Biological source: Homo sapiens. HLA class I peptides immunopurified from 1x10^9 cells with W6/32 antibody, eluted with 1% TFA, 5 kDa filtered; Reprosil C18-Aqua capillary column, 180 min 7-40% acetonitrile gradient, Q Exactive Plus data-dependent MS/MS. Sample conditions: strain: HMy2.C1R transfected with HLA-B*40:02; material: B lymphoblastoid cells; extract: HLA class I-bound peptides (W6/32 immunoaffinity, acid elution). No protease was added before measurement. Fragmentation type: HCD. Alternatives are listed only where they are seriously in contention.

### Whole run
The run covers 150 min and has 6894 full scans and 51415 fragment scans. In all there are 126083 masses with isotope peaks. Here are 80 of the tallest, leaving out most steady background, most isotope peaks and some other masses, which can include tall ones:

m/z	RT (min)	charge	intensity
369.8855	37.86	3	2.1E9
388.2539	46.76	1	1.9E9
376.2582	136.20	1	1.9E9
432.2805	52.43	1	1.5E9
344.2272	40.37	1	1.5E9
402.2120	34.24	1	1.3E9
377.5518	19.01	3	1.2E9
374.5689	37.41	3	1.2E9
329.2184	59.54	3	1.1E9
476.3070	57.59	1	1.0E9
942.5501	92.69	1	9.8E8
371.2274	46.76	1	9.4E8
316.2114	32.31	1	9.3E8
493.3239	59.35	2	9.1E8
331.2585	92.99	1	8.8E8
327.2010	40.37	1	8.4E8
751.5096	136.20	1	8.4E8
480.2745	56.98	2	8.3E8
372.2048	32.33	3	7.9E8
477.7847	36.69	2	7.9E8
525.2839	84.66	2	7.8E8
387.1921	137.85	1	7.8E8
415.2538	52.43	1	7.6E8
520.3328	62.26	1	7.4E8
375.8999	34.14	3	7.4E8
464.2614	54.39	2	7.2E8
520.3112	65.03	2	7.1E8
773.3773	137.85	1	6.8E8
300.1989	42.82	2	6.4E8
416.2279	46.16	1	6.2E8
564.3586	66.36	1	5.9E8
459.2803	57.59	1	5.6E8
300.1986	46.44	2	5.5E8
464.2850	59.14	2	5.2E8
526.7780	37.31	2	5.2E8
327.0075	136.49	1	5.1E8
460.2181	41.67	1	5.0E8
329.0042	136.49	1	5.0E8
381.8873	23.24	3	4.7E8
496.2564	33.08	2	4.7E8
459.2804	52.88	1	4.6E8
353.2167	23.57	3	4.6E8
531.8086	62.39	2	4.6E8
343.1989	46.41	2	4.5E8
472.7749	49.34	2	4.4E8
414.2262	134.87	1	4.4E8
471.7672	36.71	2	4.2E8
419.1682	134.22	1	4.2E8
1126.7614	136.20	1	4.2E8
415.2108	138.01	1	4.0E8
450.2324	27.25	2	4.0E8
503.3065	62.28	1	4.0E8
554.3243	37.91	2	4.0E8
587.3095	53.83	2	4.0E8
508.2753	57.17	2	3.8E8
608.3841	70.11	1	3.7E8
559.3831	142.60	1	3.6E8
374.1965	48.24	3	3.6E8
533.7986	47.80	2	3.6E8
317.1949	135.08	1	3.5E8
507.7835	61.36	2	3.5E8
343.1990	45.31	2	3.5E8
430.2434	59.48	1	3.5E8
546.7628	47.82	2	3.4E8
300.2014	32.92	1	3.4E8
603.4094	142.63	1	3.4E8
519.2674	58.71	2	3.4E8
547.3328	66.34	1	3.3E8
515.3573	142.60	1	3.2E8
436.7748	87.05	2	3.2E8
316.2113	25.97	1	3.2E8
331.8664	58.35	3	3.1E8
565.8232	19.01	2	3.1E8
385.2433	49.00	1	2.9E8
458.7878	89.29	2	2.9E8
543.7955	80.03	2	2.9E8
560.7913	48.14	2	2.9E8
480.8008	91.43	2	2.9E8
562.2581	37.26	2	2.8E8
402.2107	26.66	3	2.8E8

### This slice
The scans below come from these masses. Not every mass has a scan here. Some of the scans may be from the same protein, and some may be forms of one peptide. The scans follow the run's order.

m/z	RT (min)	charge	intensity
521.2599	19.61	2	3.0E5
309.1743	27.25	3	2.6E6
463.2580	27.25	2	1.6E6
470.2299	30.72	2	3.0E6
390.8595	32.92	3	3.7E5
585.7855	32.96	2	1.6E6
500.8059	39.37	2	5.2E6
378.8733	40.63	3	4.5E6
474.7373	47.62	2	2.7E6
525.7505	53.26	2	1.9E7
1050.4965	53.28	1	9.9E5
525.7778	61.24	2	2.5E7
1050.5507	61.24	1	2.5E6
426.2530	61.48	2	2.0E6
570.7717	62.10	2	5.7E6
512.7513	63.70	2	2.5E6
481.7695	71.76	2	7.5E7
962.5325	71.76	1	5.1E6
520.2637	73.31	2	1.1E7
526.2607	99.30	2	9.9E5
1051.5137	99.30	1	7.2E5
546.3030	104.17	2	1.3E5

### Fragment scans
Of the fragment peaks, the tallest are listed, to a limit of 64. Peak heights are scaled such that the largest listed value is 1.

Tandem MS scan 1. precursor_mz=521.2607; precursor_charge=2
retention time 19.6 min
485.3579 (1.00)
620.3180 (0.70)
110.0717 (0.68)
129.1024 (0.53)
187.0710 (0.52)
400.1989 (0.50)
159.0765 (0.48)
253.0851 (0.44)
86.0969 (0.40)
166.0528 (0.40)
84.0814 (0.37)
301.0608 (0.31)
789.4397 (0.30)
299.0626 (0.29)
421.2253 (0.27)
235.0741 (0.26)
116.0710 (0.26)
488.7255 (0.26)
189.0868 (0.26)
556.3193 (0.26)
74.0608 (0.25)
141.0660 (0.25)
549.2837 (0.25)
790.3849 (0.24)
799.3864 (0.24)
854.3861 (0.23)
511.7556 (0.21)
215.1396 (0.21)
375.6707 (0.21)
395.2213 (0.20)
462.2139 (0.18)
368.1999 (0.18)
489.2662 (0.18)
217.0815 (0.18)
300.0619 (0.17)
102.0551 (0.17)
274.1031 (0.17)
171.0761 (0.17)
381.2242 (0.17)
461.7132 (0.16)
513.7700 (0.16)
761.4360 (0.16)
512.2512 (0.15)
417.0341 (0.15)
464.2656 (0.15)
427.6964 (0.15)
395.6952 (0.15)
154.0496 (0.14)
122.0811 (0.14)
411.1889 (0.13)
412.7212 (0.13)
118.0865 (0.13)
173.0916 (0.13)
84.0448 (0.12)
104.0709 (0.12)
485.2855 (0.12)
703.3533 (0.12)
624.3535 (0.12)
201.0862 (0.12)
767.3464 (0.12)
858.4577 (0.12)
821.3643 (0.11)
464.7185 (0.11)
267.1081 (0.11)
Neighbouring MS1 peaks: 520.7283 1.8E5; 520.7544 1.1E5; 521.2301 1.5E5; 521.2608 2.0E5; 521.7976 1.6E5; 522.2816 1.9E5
Peaks accounted for:
m/z 166.0528: y1 +M[Oxidation]
m/z 253.0851: y2 +S
m/z 799.3864: y7
m/z 400.1989: y7^2
m/z 464.7185: y8^2 +E
m/z 789.4397: b7
m/z 395.2213: b7^2
m/z 189.0868: y2-CH4SO
m/z 235.0741: y2-H2O
m/z 368.1999: y7-CH4SO^2
m/z 858.4577: b8-H2O
m/z 215.1396: a2
m/z 761.4360: a7
m/z 512.2512: precursor-H2O^2
m/z 84.0448: imm E-H2O
m/z 86.0969: imm L/I
m/z 102.0551: imm E
m/z 110.0717: imm H
Top hit: LEHRGPVSM[Oxidation]
Estimated probability: 99%

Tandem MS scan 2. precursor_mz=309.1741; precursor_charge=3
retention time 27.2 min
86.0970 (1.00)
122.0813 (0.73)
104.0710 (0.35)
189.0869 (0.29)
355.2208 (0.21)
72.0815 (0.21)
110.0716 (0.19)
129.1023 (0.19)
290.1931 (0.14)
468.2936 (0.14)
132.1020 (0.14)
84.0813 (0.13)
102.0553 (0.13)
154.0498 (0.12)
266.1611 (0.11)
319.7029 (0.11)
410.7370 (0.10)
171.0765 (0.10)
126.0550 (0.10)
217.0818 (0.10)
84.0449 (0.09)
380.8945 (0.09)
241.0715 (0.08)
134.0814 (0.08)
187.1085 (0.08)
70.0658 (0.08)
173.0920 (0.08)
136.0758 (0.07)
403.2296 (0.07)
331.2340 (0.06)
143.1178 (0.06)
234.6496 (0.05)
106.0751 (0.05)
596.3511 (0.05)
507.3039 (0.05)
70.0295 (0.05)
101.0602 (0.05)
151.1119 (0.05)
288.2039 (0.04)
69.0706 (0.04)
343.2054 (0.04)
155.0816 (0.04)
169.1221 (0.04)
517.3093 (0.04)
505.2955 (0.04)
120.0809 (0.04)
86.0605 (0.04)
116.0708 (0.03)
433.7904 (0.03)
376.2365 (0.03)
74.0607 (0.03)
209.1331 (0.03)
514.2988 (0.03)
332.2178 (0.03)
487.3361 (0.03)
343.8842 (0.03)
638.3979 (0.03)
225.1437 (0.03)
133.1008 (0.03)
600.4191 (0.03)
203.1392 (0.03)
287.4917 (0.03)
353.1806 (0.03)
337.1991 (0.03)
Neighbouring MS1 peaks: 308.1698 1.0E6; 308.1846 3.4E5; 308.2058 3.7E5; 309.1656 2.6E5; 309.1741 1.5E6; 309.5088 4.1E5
Peaks accounted for:
m/z 132.1020: y1 +L
m/z 203.1392: y2 +A
m/z 331.2340: y3 +K
m/z 468.2936: y4 +H
m/z 234.6496: y4^2
m/z 638.3979: y6 +GI
m/z 319.7029: y6^2
m/z 355.2208: y7^2 +A
m/z 217.0818: b2 +SE
m/z 410.7370: y8-H2O^2
m/z 189.0869: a2
m/z 337.1991: HKA internal
m/z 84.0449: imm E-H2O
m/z 84.0813: imm K-NH3
m/z 86.0970: imm L/I
m/z 102.0553: imm E
m/z 110.0716: imm H
Top hit: SEAGIHKAL
Estimated probability: 99%

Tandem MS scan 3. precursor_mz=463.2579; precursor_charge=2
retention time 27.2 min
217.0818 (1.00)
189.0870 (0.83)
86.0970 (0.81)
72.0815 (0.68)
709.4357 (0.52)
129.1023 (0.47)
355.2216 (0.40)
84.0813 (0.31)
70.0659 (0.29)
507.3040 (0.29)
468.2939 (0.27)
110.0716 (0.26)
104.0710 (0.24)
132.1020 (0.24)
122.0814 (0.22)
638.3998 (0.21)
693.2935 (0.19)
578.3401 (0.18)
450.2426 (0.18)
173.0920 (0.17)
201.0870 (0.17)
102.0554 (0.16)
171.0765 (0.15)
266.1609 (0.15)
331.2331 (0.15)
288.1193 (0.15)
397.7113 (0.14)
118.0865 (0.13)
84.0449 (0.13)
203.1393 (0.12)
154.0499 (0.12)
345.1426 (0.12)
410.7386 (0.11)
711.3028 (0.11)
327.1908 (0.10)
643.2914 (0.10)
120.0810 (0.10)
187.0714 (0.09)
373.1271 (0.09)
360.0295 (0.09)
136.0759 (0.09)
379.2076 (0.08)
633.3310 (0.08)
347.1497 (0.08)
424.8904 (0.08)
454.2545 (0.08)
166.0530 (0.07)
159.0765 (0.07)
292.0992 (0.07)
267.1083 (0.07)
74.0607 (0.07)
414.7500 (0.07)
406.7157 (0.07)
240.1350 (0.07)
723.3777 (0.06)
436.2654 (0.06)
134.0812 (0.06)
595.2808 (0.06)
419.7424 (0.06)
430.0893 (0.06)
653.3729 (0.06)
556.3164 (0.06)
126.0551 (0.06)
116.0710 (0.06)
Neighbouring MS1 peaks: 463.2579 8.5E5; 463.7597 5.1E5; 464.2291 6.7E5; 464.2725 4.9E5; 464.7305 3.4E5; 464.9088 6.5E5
The same neutral mass as scan 2, in a different charge state and at about the same time. Recurring here: that scan's b2, y1, y2, y3, y4, y6 and y7^2.
Peaks accounted for:
m/z 132.1020: y1 +L
m/z 203.1393: y2 +A
m/z 331.2331: y3 +K
m/z 468.2939: y4 +H
m/z 638.3998: y6 +GI
m/z 709.4357: y7 +A
m/z 355.2216: y7^2
m/z 419.7424: y8^2 +E
m/z 217.0818: b2 +SE
m/z 288.1193: b3 +A
m/z 345.1426: b4 +G
m/z 595.2808: b6 +IH
m/z 723.3777: b7 +K
m/z 397.7113: b8^2 +A
m/z 410.7386: y8-H2O^2
m/z 189.0870: a2
m/z 454.2545: precursor-H2O^2
m/z 173.0920: EA-CO internal
m/z 201.0870: EA internal
m/z 266.1609: HK internal
m/z 379.2076: AGIH internal
m/z 436.2654: GIHK internal
m/z 84.0449: imm E-H2O
m/z 84.0813: imm K-NH3
m/z 86.0970: imm L/I
m/z 102.0554: imm E
m/z 110.0716: imm H
Top hit: SEAGIHKAL
Estimated probability: 99%

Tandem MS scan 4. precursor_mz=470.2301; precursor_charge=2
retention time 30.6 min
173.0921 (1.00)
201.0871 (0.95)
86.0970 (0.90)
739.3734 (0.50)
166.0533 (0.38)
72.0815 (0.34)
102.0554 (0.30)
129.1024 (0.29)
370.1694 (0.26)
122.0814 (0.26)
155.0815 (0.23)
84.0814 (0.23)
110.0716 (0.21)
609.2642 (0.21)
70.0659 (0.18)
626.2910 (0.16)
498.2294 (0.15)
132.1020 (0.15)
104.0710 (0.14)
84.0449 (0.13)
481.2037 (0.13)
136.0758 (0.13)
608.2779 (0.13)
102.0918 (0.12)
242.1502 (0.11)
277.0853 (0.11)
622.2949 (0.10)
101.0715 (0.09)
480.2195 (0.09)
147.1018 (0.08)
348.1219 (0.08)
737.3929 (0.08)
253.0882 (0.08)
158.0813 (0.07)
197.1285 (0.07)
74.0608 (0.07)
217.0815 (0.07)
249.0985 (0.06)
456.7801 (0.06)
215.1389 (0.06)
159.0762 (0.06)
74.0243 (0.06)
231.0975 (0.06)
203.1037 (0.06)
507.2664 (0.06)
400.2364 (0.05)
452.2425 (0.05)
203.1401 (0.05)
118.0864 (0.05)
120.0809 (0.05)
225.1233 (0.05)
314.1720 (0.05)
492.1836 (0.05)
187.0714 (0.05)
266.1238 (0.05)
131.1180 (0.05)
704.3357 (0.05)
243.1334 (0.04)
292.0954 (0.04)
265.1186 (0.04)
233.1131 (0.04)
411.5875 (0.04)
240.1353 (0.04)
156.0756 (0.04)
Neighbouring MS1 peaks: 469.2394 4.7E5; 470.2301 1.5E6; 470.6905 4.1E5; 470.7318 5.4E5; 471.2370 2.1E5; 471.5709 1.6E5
Peaks accounted for:
m/z 118.0864: y1 +V
m/z 233.1131: y2 +D
m/z 370.1694: y3 +H
m/z 498.2294: y4 +Q
m/z 626.2910: y5 +Q
m/z 739.3734: y6 +L
m/z 201.0871: b2 +AE
m/z 314.1720: b3 +L
m/z 480.2195: y4-H2O
m/z 481.2037: y4-NH3
m/z 608.2779: y5-H2O
m/z 609.2642: y5-NH3
m/z 173.0921: a2
m/z 215.1389: EL-CO internal
m/z 225.1233: EL-H2O internal
m/z 242.1502: LQ internal
m/z 243.1334: EL internal
m/z 266.1238: QH internal
m/z 507.2664: LQQH internal
m/z 72.0815: imm V
m/z 84.0449: imm E-H2O
m/z 86.0970: imm L/I
m/z 101.0715: imm Q
m/z 102.0554: imm E
m/z 110.0716: imm H
Top hit: AELQQHDV
Estimated probability: 99%

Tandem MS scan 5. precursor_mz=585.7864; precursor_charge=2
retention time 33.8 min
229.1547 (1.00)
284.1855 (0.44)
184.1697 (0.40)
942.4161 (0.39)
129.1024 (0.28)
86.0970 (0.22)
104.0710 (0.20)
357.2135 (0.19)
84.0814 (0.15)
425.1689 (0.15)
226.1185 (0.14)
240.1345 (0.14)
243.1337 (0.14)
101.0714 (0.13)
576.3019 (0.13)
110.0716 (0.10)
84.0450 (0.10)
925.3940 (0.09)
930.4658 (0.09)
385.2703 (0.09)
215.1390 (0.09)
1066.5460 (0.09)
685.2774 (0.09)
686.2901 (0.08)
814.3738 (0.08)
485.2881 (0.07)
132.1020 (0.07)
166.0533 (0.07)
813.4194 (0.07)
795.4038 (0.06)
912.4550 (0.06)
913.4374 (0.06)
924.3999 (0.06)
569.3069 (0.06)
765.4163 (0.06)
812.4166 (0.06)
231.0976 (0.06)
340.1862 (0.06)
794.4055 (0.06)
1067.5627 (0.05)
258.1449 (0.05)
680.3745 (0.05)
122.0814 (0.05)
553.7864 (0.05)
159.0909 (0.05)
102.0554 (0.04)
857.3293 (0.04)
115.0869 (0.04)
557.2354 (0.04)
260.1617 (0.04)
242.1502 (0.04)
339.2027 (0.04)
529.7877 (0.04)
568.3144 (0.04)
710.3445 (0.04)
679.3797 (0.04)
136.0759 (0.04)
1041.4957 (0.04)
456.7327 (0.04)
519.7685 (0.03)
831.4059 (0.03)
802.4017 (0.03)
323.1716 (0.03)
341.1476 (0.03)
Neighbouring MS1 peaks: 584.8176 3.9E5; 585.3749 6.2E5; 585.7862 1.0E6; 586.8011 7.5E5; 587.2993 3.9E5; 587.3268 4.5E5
Peaks accounted for:
m/z 132.1020: y1 +L
m/z 229.1547: y2 +P
m/z 357.2135: y3 +Q
m/z 258.1449: b2 +KE
m/z 942.4161: b8
m/z 339.2027: y3-H2O
m/z 340.1862: y3-NH3
m/z 240.1345: b2-H2O
m/z 924.3999: b8-H2O
m/z 925.3940: b8-NH3
m/z 685.2774: PDSEQQ internal
m/z 84.0450: imm E-H2O
m/z 84.0814: imm K-NH3
m/z 86.0970: imm L/I
m/z 101.0714: imm Q
m/z 102.0554: imm E
Top hit: KEPDSEQQPL
Estimated probability: 99%

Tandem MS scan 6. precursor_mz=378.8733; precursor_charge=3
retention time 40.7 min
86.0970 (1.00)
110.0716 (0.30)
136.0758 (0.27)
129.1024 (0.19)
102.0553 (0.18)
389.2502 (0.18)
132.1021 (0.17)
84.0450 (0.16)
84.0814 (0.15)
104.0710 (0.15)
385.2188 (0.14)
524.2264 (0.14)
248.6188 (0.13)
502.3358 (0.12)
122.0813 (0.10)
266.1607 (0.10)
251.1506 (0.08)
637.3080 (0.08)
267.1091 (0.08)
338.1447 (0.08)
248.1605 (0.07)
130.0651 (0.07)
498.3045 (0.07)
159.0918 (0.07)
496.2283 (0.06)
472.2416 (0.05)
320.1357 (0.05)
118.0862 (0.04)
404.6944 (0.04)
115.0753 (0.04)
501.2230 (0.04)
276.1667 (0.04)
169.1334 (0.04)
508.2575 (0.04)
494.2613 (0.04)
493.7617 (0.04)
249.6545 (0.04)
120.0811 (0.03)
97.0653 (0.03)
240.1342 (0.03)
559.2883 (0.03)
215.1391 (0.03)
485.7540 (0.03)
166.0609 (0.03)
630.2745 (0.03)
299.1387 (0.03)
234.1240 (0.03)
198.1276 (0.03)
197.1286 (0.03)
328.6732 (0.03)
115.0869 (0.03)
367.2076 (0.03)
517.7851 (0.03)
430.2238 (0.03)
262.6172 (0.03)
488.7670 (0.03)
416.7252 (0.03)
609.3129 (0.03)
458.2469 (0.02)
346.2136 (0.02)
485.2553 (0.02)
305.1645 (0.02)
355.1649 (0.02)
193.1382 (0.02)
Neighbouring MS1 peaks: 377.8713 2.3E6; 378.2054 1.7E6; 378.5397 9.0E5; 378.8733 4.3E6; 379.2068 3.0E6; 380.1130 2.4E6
Peaks accounted for:
m/z 248.1605: y2 +KT
m/z 385.2188: y3 +H
m/z 498.3045: y4 +I
m/z 249.6545: y4^2
m/z 267.1091: b2 +HE
m/z 338.1447: b3 +A
m/z 524.2264: b4 +W
m/z 262.6172: b4^2
m/z 637.3080: b5 +L
m/z 102.0553: y1-H2O
m/z 367.2076: y3-H2O
m/z 320.1357: b3-H2O
m/z 496.2283: a4
m/z 609.3129: a5
m/z 251.1506: IH internal
m/z 266.1607: HK internal
m/z 84.0450: imm E-H2O
m/z 84.0814: imm K-NH3
m/z 86.0970: imm L/I
m/z 110.0716: imm H
m/z 159.0918: imm W
Top hit: HEAWLIHKT
Estimated probability: 99%

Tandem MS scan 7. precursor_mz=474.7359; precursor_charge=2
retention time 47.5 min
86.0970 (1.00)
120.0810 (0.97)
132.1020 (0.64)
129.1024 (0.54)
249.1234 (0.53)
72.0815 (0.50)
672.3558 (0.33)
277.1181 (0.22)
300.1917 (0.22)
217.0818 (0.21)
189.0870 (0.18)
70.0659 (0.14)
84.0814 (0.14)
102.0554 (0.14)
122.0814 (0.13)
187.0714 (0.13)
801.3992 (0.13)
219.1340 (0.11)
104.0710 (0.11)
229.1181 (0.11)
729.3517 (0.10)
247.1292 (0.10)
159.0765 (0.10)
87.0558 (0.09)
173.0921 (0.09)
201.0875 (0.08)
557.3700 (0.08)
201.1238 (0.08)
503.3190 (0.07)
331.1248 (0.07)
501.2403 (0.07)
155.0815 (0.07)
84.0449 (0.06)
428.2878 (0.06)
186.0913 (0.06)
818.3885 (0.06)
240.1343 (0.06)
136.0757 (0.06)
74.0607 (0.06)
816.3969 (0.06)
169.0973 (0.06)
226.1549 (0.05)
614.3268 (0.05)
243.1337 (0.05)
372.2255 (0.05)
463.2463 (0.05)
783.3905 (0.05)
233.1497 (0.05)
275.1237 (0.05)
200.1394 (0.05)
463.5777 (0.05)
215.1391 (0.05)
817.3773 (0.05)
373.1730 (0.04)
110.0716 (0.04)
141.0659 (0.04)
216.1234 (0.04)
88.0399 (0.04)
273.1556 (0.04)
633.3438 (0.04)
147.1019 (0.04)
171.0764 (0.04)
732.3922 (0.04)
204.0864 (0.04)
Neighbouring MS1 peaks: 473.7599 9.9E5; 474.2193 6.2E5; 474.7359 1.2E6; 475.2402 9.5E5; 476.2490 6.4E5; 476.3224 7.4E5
Peaks accounted for:
m/z 132.1020: y1 +L
m/z 300.1917: y3 +PA
m/z 428.2878: y4 +K
m/z 672.3558: y6 +DE
m/z 801.3992: y7 +E
m/z 277.1181: b2 +FE
m/z 817.3773: b7
m/z 783.3905: y7-H2O
m/z 249.1234: a2
m/z 169.0973: PA internal
m/z 226.1549: KP internal
m/z 373.1730: DEK internal
m/z 70.0659: imm P
m/z 84.0449: imm E-H2O
m/z 84.0814: imm K-NH3
m/z 86.0970: imm L/I
m/z 88.0399: imm D
m/z 102.0554: imm E
m/z 120.0810: imm F
Top hit: FEDEKPAL
Estimated probability: 98%

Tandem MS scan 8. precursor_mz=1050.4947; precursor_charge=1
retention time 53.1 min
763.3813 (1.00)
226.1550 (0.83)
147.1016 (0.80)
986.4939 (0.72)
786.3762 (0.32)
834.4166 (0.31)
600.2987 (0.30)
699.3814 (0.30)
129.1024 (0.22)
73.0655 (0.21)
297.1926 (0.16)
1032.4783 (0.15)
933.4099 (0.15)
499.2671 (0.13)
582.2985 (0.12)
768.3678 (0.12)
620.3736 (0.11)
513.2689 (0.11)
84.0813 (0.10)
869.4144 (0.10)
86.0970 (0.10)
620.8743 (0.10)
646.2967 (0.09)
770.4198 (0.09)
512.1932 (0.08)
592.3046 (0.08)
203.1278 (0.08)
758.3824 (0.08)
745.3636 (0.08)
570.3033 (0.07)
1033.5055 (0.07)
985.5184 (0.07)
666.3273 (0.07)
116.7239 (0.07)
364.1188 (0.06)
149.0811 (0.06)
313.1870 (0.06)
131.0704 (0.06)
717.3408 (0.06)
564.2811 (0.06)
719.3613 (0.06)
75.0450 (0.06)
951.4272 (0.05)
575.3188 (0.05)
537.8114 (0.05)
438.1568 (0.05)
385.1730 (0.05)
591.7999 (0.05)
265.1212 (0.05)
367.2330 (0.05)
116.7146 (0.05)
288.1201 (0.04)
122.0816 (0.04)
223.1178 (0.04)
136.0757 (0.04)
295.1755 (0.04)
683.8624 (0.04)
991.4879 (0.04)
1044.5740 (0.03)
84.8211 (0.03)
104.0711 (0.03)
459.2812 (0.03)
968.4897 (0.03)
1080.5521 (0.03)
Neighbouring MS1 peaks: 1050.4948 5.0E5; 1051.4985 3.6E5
Peaks accounted for:
m/z 265.1212: y2 +M[Oxidation]V
m/z 666.3273: y5 +KSW
m/z 763.3813: y6 +P
m/z 834.4166: y7 +A
m/z 288.1201: b3 +SEA
m/z 385.1730: b4 +P
m/z 513.2689: b5 +K
m/z 600.2987: b6 +S
m/z 786.3762: b7 +W
m/z 933.4099: b8 +M[Oxidation]
m/z 699.3814: y6-CH4SO
m/z 745.3636: y6-H2O
m/z 770.4198: y7-CH4SO
m/z 768.3678: b7-H2O
m/z 869.4144: b8-CH4SO
m/z 758.3824: a7
m/z 986.4939: precursor-CH4SO
m/z 1032.4783: precursor-H2O
m/z 295.1755: PKS-H2O internal
m/z 297.1926: APK internal
m/z 313.1870: PKS internal
m/z 499.2671: PKSW internal
m/z 646.2967: PKSWM[Oxidation] internal
m/z 84.0813: imm K-NH3
Top hit: SEAPKSWM[Oxidation]V
Estimated probability: 99%

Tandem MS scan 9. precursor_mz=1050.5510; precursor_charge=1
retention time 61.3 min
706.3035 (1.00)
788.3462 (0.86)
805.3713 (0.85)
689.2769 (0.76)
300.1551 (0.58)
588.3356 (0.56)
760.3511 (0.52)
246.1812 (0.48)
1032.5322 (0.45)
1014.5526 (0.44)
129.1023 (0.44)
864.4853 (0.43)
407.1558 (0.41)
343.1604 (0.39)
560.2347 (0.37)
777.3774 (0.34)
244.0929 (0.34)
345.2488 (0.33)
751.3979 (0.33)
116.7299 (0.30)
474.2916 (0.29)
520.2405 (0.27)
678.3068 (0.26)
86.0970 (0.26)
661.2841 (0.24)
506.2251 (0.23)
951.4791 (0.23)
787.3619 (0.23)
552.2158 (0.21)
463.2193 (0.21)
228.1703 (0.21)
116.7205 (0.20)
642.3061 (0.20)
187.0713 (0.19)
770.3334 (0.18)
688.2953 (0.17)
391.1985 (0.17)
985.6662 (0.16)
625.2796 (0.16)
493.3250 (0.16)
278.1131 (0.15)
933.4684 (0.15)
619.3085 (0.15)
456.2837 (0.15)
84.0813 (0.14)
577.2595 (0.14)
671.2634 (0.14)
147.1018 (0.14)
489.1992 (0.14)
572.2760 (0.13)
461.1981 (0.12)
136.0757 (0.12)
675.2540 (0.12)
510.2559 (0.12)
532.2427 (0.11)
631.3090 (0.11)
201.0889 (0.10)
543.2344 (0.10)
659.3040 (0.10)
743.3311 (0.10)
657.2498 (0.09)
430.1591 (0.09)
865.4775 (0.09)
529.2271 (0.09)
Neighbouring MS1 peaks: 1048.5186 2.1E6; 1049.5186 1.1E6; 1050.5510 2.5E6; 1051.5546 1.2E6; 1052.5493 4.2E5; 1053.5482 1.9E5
Peaks accounted for:
m/z 246.1812: y2 +KV
m/z 345.2488: y3 +V
m/z 474.2916: y4 +E
m/z 588.3356: y5 +N
m/z 751.3979: y6 +Y
m/z 864.4853: y7 +L
m/z 187.0713: b2 +GE
m/z 300.1551: b3 +L
m/z 463.2193: b4 +Y
m/z 577.2595: b5 +N
m/z 706.3035: b6 +E
m/z 805.3713: b7 +V
m/z 933.4684: b8 +K
m/z 228.1703: y2-H2O
m/z 456.2837: y4-H2O
m/z 560.2347: b5-NH3
m/z 688.2953: b6-H2O
m/z 689.2769: b6-NH3
m/z 787.3619: b7-H2O
m/z 788.3462: b7-NH3
m/z 678.3068: a6
m/z 777.3774: a7
m/z 1032.5322: precursor-H2O
m/z 244.0929: NE internal
m/z 278.1131: YN internal
m/z 343.1604: NEV internal
m/z 391.1985: LYN internal
m/z 407.1558: YNE internal
m/z 506.2251: YNEV internal
m/z 520.2405: ELYN internal
m/z 84.0813: imm K-NH3
m/z 86.0970: imm L/I
m/z 136.0757: imm Y
Top hit: GELYNEVKV
Estimated probability: 99%

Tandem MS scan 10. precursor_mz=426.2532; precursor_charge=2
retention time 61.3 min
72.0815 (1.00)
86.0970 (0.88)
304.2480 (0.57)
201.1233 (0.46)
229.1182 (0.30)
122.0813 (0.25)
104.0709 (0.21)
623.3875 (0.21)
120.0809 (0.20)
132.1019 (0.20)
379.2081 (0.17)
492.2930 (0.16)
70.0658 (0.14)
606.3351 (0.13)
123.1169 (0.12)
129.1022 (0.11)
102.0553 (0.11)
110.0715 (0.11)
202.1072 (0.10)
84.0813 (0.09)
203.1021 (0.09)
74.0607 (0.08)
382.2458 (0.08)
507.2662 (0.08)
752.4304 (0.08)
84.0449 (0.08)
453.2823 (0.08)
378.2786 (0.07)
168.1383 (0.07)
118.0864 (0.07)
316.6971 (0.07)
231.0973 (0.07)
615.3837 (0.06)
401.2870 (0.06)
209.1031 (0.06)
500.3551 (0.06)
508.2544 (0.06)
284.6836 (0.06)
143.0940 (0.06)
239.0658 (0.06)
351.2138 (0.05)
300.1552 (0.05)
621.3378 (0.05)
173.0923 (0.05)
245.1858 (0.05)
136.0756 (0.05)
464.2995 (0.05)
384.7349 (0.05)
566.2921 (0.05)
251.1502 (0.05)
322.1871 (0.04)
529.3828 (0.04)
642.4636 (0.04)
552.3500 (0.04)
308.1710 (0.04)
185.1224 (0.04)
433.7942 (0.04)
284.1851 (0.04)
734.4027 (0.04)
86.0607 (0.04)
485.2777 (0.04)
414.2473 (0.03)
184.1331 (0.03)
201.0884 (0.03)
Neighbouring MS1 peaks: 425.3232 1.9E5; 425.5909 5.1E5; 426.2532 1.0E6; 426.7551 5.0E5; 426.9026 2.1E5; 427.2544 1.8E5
Peaks accounted for:
m/z 132.1019: y1 +L
m/z 245.1858: y2 +I
m/z 382.2458: y3 +H
m/z 453.2823: y4 +A
m/z 552.3500: y5 +V
m/z 623.3875: y6 +A
m/z 752.4304: y7 +E
m/z 229.1182: b2 +VE
m/z 300.1552: b3 +A
m/z 201.1233: a2
m/z 173.0923: EA-CO internal
m/z 201.0884: EA internal
m/z 209.1031: AH internal
m/z 251.1502: HI internal
m/z 308.1710: VAH internal
m/z 322.1871: AHI internal
m/z 379.2081: AVAH internal
m/z 72.0815: imm V
m/z 84.0449: imm E-H2O
m/z 86.0970: imm L/I
m/z 102.0553: imm E
m/z 110.0715: imm H
Top hit: VEAVAHIL
Estimated probability: 99%
Likely also present: REKVFDVIIR, charge 3, m/z 425.59; its peaks: y3 401.2870, b3 414.2473, y4 500.3551, y5 615.3837

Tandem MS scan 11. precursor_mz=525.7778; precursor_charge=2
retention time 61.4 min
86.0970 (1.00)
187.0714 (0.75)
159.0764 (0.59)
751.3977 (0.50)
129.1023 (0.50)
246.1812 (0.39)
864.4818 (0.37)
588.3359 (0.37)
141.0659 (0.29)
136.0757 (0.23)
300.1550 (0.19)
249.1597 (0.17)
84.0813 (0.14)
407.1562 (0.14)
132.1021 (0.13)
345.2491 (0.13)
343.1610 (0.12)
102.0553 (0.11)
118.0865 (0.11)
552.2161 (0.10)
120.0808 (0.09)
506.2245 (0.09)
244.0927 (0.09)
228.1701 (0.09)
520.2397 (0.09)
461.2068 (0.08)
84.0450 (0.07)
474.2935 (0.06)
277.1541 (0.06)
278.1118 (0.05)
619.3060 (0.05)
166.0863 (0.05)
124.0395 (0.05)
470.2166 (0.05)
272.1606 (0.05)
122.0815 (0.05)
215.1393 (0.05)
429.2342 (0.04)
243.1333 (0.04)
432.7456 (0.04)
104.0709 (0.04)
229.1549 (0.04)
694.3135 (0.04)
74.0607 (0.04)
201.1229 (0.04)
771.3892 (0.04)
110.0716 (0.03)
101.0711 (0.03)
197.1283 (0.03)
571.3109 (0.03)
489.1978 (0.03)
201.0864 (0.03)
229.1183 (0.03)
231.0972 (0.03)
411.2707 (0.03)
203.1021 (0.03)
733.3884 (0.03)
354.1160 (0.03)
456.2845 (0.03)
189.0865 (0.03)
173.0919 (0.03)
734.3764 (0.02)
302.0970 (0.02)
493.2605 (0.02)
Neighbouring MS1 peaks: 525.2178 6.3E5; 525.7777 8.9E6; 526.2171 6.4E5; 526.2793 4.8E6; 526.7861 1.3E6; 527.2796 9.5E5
The same neutral mass as scan 9, in a different charge state and at about the same time. The peaks in common include that scan's b2, b3, y2, y3, y4, y5, y6 and y7.
Peaks accounted for:
m/z 118.0865: y1 +V
m/z 246.1812: y2 +K
m/z 345.2491: y3 +V
m/z 474.2935: y4 +E
m/z 588.3359: y5 +N
m/z 751.3977: y6 +Y
m/z 864.4818: y7 +L
m/z 432.7456: y7^2
m/z 187.0714: b2 +GE
m/z 300.1550: b3 +L
m/z 228.1701: y2-H2O
m/z 229.1549: y2-NH3
m/z 456.2845: y4-H2O
m/z 571.3109: y5-NH3
m/z 733.3884: y6-H2O
m/z 734.3764: y6-NH3
m/z 159.0764: a2
m/z 272.1606: a3
m/z 201.1229: EV-CO internal
m/z 215.1393: EL-CO internal
m/z 229.1183: EV internal
m/z 243.1333: EL internal
m/z 244.0927: NE internal
m/z 249.1597: LY-CO internal
m/z 277.1541: LY internal
m/z 278.1118: YN internal
m/z 343.1610: NEV internal
m/z 407.1562: YNE internal
m/z 506.2245: YNEV internal
m/z 520.2397: ELYN internal
m/z 84.0450: imm E-H2O
m/z 84.0813: imm K-NH3
m/z 86.0970: imm L/I
m/z 102.0553: imm E
m/z 136.0757: imm Y
Top hit: GELYNEVKV
Estimated probability: 99%

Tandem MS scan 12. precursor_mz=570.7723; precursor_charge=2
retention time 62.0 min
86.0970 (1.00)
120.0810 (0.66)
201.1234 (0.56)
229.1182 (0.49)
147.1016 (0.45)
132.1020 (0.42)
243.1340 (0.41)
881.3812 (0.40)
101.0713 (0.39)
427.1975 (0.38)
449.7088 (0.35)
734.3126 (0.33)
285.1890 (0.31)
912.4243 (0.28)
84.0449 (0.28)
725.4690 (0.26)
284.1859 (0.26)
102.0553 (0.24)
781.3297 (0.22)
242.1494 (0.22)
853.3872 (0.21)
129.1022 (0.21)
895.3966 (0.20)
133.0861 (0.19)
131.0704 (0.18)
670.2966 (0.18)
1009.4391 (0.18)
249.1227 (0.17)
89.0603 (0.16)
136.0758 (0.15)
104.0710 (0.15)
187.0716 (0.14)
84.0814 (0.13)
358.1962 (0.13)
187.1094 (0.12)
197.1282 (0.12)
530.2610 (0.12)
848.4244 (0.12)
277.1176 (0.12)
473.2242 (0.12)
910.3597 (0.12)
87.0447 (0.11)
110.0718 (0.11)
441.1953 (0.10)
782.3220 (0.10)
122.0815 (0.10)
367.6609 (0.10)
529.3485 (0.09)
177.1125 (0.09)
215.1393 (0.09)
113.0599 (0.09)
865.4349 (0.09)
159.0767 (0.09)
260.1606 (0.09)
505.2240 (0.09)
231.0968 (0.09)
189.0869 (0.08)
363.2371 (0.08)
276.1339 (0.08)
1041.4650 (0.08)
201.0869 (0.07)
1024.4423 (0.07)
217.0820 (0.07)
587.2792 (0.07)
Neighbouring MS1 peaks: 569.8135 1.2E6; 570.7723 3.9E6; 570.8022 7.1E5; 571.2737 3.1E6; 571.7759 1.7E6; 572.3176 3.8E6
Peaks accounted for:
m/z 132.1020: y1 +L
m/z 260.1606: y2 +Q
m/z 912.4243: y7
m/z 1041.4650: y8 +E
m/z 229.1182: b2 +VE
m/z 587.2792: b5 +SRD
m/z 734.3126: b6 +M[Oxidation]
m/z 367.6609: b6^2
m/z 881.3812: b7 +F
m/z 441.1953: b7^2
m/z 1009.4391: b8 +Q
m/z 505.2240: b8^2
m/z 242.1494: y2-H2O
m/z 243.1340: y2-NH3
m/z 848.4244: y7-CH4SO
m/z 895.3966: y7-NH3
m/z 1024.4423: y8-NH3
m/z 201.1234: a2
m/z 853.3872: a7
m/z 189.0869: ES-CO internal
m/z 217.0820: ES internal
m/z 276.1339: FQ internal
m/z 84.0449: imm E-H2O
m/z 86.0970: imm L/I
m/z 101.0713: imm Q
m/z 102.0553: imm E
m/z 120.0810: imm F
Top hit: VESRDM[Oxidation]FQL
Estimated probability: 99%

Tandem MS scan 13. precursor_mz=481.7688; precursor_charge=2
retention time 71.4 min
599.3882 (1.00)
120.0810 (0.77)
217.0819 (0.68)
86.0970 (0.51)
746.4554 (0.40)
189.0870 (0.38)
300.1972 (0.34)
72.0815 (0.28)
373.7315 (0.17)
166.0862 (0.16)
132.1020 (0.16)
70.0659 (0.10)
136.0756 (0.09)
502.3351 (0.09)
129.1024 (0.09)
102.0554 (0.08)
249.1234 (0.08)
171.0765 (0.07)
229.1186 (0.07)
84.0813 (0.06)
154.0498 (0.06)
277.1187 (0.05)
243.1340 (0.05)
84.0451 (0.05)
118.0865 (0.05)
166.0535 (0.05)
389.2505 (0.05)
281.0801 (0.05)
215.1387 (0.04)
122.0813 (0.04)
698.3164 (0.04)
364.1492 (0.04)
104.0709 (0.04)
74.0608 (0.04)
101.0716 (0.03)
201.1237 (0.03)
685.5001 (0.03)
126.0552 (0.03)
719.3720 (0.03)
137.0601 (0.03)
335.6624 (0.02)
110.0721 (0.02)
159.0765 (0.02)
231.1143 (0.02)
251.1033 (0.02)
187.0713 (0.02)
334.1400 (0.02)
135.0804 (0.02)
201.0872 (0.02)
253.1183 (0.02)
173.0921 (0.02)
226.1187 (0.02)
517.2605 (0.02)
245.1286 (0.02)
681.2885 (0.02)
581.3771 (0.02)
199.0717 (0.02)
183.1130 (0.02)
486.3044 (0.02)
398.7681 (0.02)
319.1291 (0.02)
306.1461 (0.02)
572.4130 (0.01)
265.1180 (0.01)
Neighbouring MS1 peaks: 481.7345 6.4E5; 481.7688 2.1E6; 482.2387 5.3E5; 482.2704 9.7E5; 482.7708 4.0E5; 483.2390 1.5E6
Peaks accounted for:
m/z 132.1020: y1 +L
m/z 389.2505: y3 +RT
m/z 502.3351: y4 +I
m/z 599.3882: y5 +P
m/z 300.1972: y5^2
m/z 746.4554: y6 +F
m/z 373.7315: y6^2
m/z 217.0819: b2 +SE
m/z 364.1492: b3 +F
m/z 215.1387: y2-H2O
m/z 581.3771: y5-H2O
m/z 199.0717: b2-H2O
m/z 189.0870: a2
m/z 245.1286: FP internal
m/z 249.1234: EF-CO internal
m/z 277.1187: EF internal
m/z 70.0659: imm P
m/z 74.0608: imm T
m/z 84.0451: imm E-H2O
m/z 86.0970: imm L/I
m/z 102.0554: imm E
m/z 120.0810: imm F
Top hit: SEFPIRTL
Estimated probability: 99%

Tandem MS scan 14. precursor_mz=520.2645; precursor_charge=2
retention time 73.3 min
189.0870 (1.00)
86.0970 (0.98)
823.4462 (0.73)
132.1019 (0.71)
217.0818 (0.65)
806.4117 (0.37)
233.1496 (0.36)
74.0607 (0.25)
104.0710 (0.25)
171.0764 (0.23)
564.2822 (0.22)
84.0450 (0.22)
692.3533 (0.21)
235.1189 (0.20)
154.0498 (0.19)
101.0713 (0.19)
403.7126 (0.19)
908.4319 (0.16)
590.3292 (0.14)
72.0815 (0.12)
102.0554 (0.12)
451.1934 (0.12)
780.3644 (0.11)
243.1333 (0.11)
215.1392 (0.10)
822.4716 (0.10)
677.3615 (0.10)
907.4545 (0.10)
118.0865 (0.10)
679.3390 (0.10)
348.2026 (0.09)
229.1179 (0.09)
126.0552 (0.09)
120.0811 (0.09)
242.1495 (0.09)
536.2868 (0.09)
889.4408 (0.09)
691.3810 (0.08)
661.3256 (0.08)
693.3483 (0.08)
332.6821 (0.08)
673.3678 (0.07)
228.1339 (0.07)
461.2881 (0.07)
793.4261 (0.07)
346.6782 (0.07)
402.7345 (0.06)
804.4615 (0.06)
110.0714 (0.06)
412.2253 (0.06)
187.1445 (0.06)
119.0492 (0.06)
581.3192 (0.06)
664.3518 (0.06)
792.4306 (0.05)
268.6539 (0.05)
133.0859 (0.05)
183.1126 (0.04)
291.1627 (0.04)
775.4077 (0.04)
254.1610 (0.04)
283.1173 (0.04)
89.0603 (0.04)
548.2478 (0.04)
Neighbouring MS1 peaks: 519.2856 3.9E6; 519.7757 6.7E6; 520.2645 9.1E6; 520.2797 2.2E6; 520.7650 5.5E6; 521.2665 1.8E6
Peaks accounted for:
m/z 132.1019: y1 +L
m/z 823.4462: y6
m/z 412.2253: y6^2
m/z 217.0818: b2 +SE
m/z 780.3644: b6
m/z 908.4319: b7 +Q
m/z 242.1495: y2-H2O
m/z 243.1333: y2-NH3
m/z 806.4117: y6-NH3
m/z 403.7126: y6-NH3^2
m/z 189.0870: a2
m/z 254.1610: PR internal
m/z 692.3533: PRYFQ internal
m/z 84.0450: imm E-H2O
m/z 86.0970: imm L/I
m/z 101.0713: imm Q
m/z 102.0554: imm E
m/z 120.0811: imm F
Top hit: SEPRYFQL
Estimated probability: 65%
Likely also present: SEPHILETL, charge 2, m/z 519.78; its peaks: y2 233.1496, b4 451.1934, b6 677.3615, y7 822.4716, b8 907.4545

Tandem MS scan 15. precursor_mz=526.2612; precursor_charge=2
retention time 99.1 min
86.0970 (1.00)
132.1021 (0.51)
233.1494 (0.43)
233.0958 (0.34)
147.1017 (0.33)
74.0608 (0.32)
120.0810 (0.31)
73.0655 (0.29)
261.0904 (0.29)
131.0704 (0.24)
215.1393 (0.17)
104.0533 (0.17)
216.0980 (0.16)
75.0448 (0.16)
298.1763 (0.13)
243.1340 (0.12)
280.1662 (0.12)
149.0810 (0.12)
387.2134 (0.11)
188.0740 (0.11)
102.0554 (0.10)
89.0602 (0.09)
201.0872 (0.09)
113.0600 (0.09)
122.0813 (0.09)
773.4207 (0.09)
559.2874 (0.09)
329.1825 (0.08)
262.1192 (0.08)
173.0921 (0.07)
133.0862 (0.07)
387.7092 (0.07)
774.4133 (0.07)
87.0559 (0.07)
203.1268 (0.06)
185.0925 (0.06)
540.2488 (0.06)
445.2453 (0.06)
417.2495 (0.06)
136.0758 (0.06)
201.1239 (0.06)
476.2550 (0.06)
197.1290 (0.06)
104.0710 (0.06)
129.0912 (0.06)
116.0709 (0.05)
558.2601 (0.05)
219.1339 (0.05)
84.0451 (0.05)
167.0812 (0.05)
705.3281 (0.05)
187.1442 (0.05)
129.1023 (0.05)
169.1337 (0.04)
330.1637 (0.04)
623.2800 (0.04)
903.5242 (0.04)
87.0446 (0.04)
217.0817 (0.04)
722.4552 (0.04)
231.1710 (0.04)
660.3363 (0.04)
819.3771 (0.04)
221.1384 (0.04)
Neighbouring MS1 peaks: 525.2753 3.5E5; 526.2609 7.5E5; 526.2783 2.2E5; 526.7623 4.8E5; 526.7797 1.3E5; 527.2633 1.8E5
Peaks accounted for:
m/z 132.1021: y1 +L
m/z 233.1494: y2 +T
m/z 261.0904: b2 +ME
m/z 558.2601: b5 +PSI
m/z 705.3281: b6 +F
m/z 819.3771: b7 +N
m/z 215.1393: y2-H2O
m/z 329.1825: y3-H2O
m/z 330.1637: y3-NH3
m/z 476.2550: y4-H2O
m/z 773.4207: y7-H2O
m/z 540.2488: b5-H2O
m/z 233.0958: a2
m/z 167.0812: PS-H2O internal
m/z 185.0925: PS internal
m/z 201.1239: SI internal
m/z 216.0980: NT internal
m/z 262.1192: FN internal
m/z 280.1662: PSI-H2O internal
m/z 298.1763: PSI internal
m/z 445.2453: PSIF internal
m/z 559.2874: PSIFN internal
m/z 660.3363: PSIFNT internal
m/z 74.0608: imm T
m/z 84.0451: imm E-H2O
m/z 86.0970: imm L/I
m/z 87.0559: imm N
m/z 102.0554: imm E
m/z 104.0533: imm M
m/z 120.0810: imm F
Top hit: MEPSIFNTL
Estimated probability: 99%

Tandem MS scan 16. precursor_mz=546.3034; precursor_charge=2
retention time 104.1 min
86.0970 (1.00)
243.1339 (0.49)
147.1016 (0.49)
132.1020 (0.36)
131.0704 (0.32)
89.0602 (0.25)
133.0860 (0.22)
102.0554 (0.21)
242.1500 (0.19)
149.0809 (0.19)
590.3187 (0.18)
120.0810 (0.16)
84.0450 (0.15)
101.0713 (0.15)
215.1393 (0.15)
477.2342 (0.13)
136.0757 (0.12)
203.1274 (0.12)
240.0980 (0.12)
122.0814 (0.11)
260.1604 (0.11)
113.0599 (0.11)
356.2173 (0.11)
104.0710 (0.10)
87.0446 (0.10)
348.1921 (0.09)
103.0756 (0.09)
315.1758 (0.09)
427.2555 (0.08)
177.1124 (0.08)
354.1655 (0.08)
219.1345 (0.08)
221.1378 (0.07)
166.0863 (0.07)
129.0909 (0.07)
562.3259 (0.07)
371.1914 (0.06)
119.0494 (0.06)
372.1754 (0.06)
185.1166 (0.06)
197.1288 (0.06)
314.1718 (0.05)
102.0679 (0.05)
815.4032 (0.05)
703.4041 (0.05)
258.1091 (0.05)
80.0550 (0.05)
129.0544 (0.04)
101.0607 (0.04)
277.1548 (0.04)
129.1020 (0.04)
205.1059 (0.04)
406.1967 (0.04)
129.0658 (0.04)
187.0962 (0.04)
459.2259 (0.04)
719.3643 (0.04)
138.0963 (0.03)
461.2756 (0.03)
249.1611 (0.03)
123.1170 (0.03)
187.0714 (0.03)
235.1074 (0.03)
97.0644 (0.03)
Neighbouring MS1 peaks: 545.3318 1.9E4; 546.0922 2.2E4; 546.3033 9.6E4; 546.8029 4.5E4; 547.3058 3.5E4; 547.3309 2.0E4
Peaks accounted for:
m/z 132.1020: y1 +L
m/z 260.1604: y2 +Q
m/z 243.1339: b2 +IE
m/z 356.2173: b3 +L
m/z 427.2555: b4 +A
m/z 590.3187: b5 +Y
m/z 703.4041: b6 +L
m/z 242.1500: y2-H2O
m/z 371.1914: y3-H2O
m/z 372.1754: y3-NH3
m/z 719.3643: y6-NH3
m/z 215.1393: a2
m/z 562.3259: a5
m/z 314.1718: ELA internal
m/z 348.1921: LAY internal
m/z 406.1967: YLE internal
m/z 461.2756: LAYL internal
m/z 477.2342: ELAY internal
m/z 84.0450: imm E-H2O
m/z 86.0970: imm L/I
m/z 101.0713: imm Q
m/z 102.0554: imm E
m/z 136.0757: imm Y
Top hit: IELAYLEQL
Estimated probability: 98%

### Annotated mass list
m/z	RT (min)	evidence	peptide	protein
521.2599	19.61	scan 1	LEHRGPVSM[Oxidation]	GUCY1B1
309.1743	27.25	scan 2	SEAGIHKAL	IPCEF1 (or a close relative)
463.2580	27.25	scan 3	SEAGIHKAL	IPCEF1 (or a close relative)
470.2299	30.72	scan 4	AELQQHDV	FASN
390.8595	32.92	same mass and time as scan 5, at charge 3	KEPDSEQQPL	MGA
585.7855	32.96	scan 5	KEPDSEQQPL	MGA
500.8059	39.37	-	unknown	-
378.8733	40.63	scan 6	HEAWLIHKT	DGUOK
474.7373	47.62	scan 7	FEDEKPAL	CKAP5
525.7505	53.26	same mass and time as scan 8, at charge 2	SEAPKSWM[Oxidation]V	SLFN13
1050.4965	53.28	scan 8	SEAPKSWM[Oxidation]V	SLFN13
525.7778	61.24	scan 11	GELYNEVKV	NUDC
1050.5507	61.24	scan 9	GELYNEVKV	NUDC
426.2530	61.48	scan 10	VEAVAHIL	FASN
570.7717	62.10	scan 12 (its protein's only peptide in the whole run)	VESRDM[Oxidation]FQL	MTMR4 (rests on one peptide)
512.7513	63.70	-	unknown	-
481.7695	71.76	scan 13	SEFPIRTL	CKAP5
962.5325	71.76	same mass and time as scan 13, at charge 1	SEFPIRTL	CKAP5
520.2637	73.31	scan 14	SEPRYFQL (uncertain)	NELFCD, if the peptide is right
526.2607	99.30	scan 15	MEPSIFNTL	NELFCD
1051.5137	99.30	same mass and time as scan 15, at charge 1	MEPSIFNTL	NELFCD
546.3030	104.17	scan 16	IELAYLEQL	DGUOK

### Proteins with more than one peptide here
- Scans 4 and 10: 2 peptides of Fatty acid synthase (FASN, P49327). These scans cover residues 1285-1292 and 2128-2135 of its 2511 residues.
- Scans 6 and 16: 2 peptides of Deoxyguanosine kinase, mitochondrial (DGUOK, Q16854). These scans cover residues 214-222 and 226-234 of its 277 residues.
- Scans 7 and 13: 2 peptides of Cytoskeleton-associated protein 5 (CKAP5, Q14008). These scans cover residues 794-801 and 1753-1760 of its 2032 residues.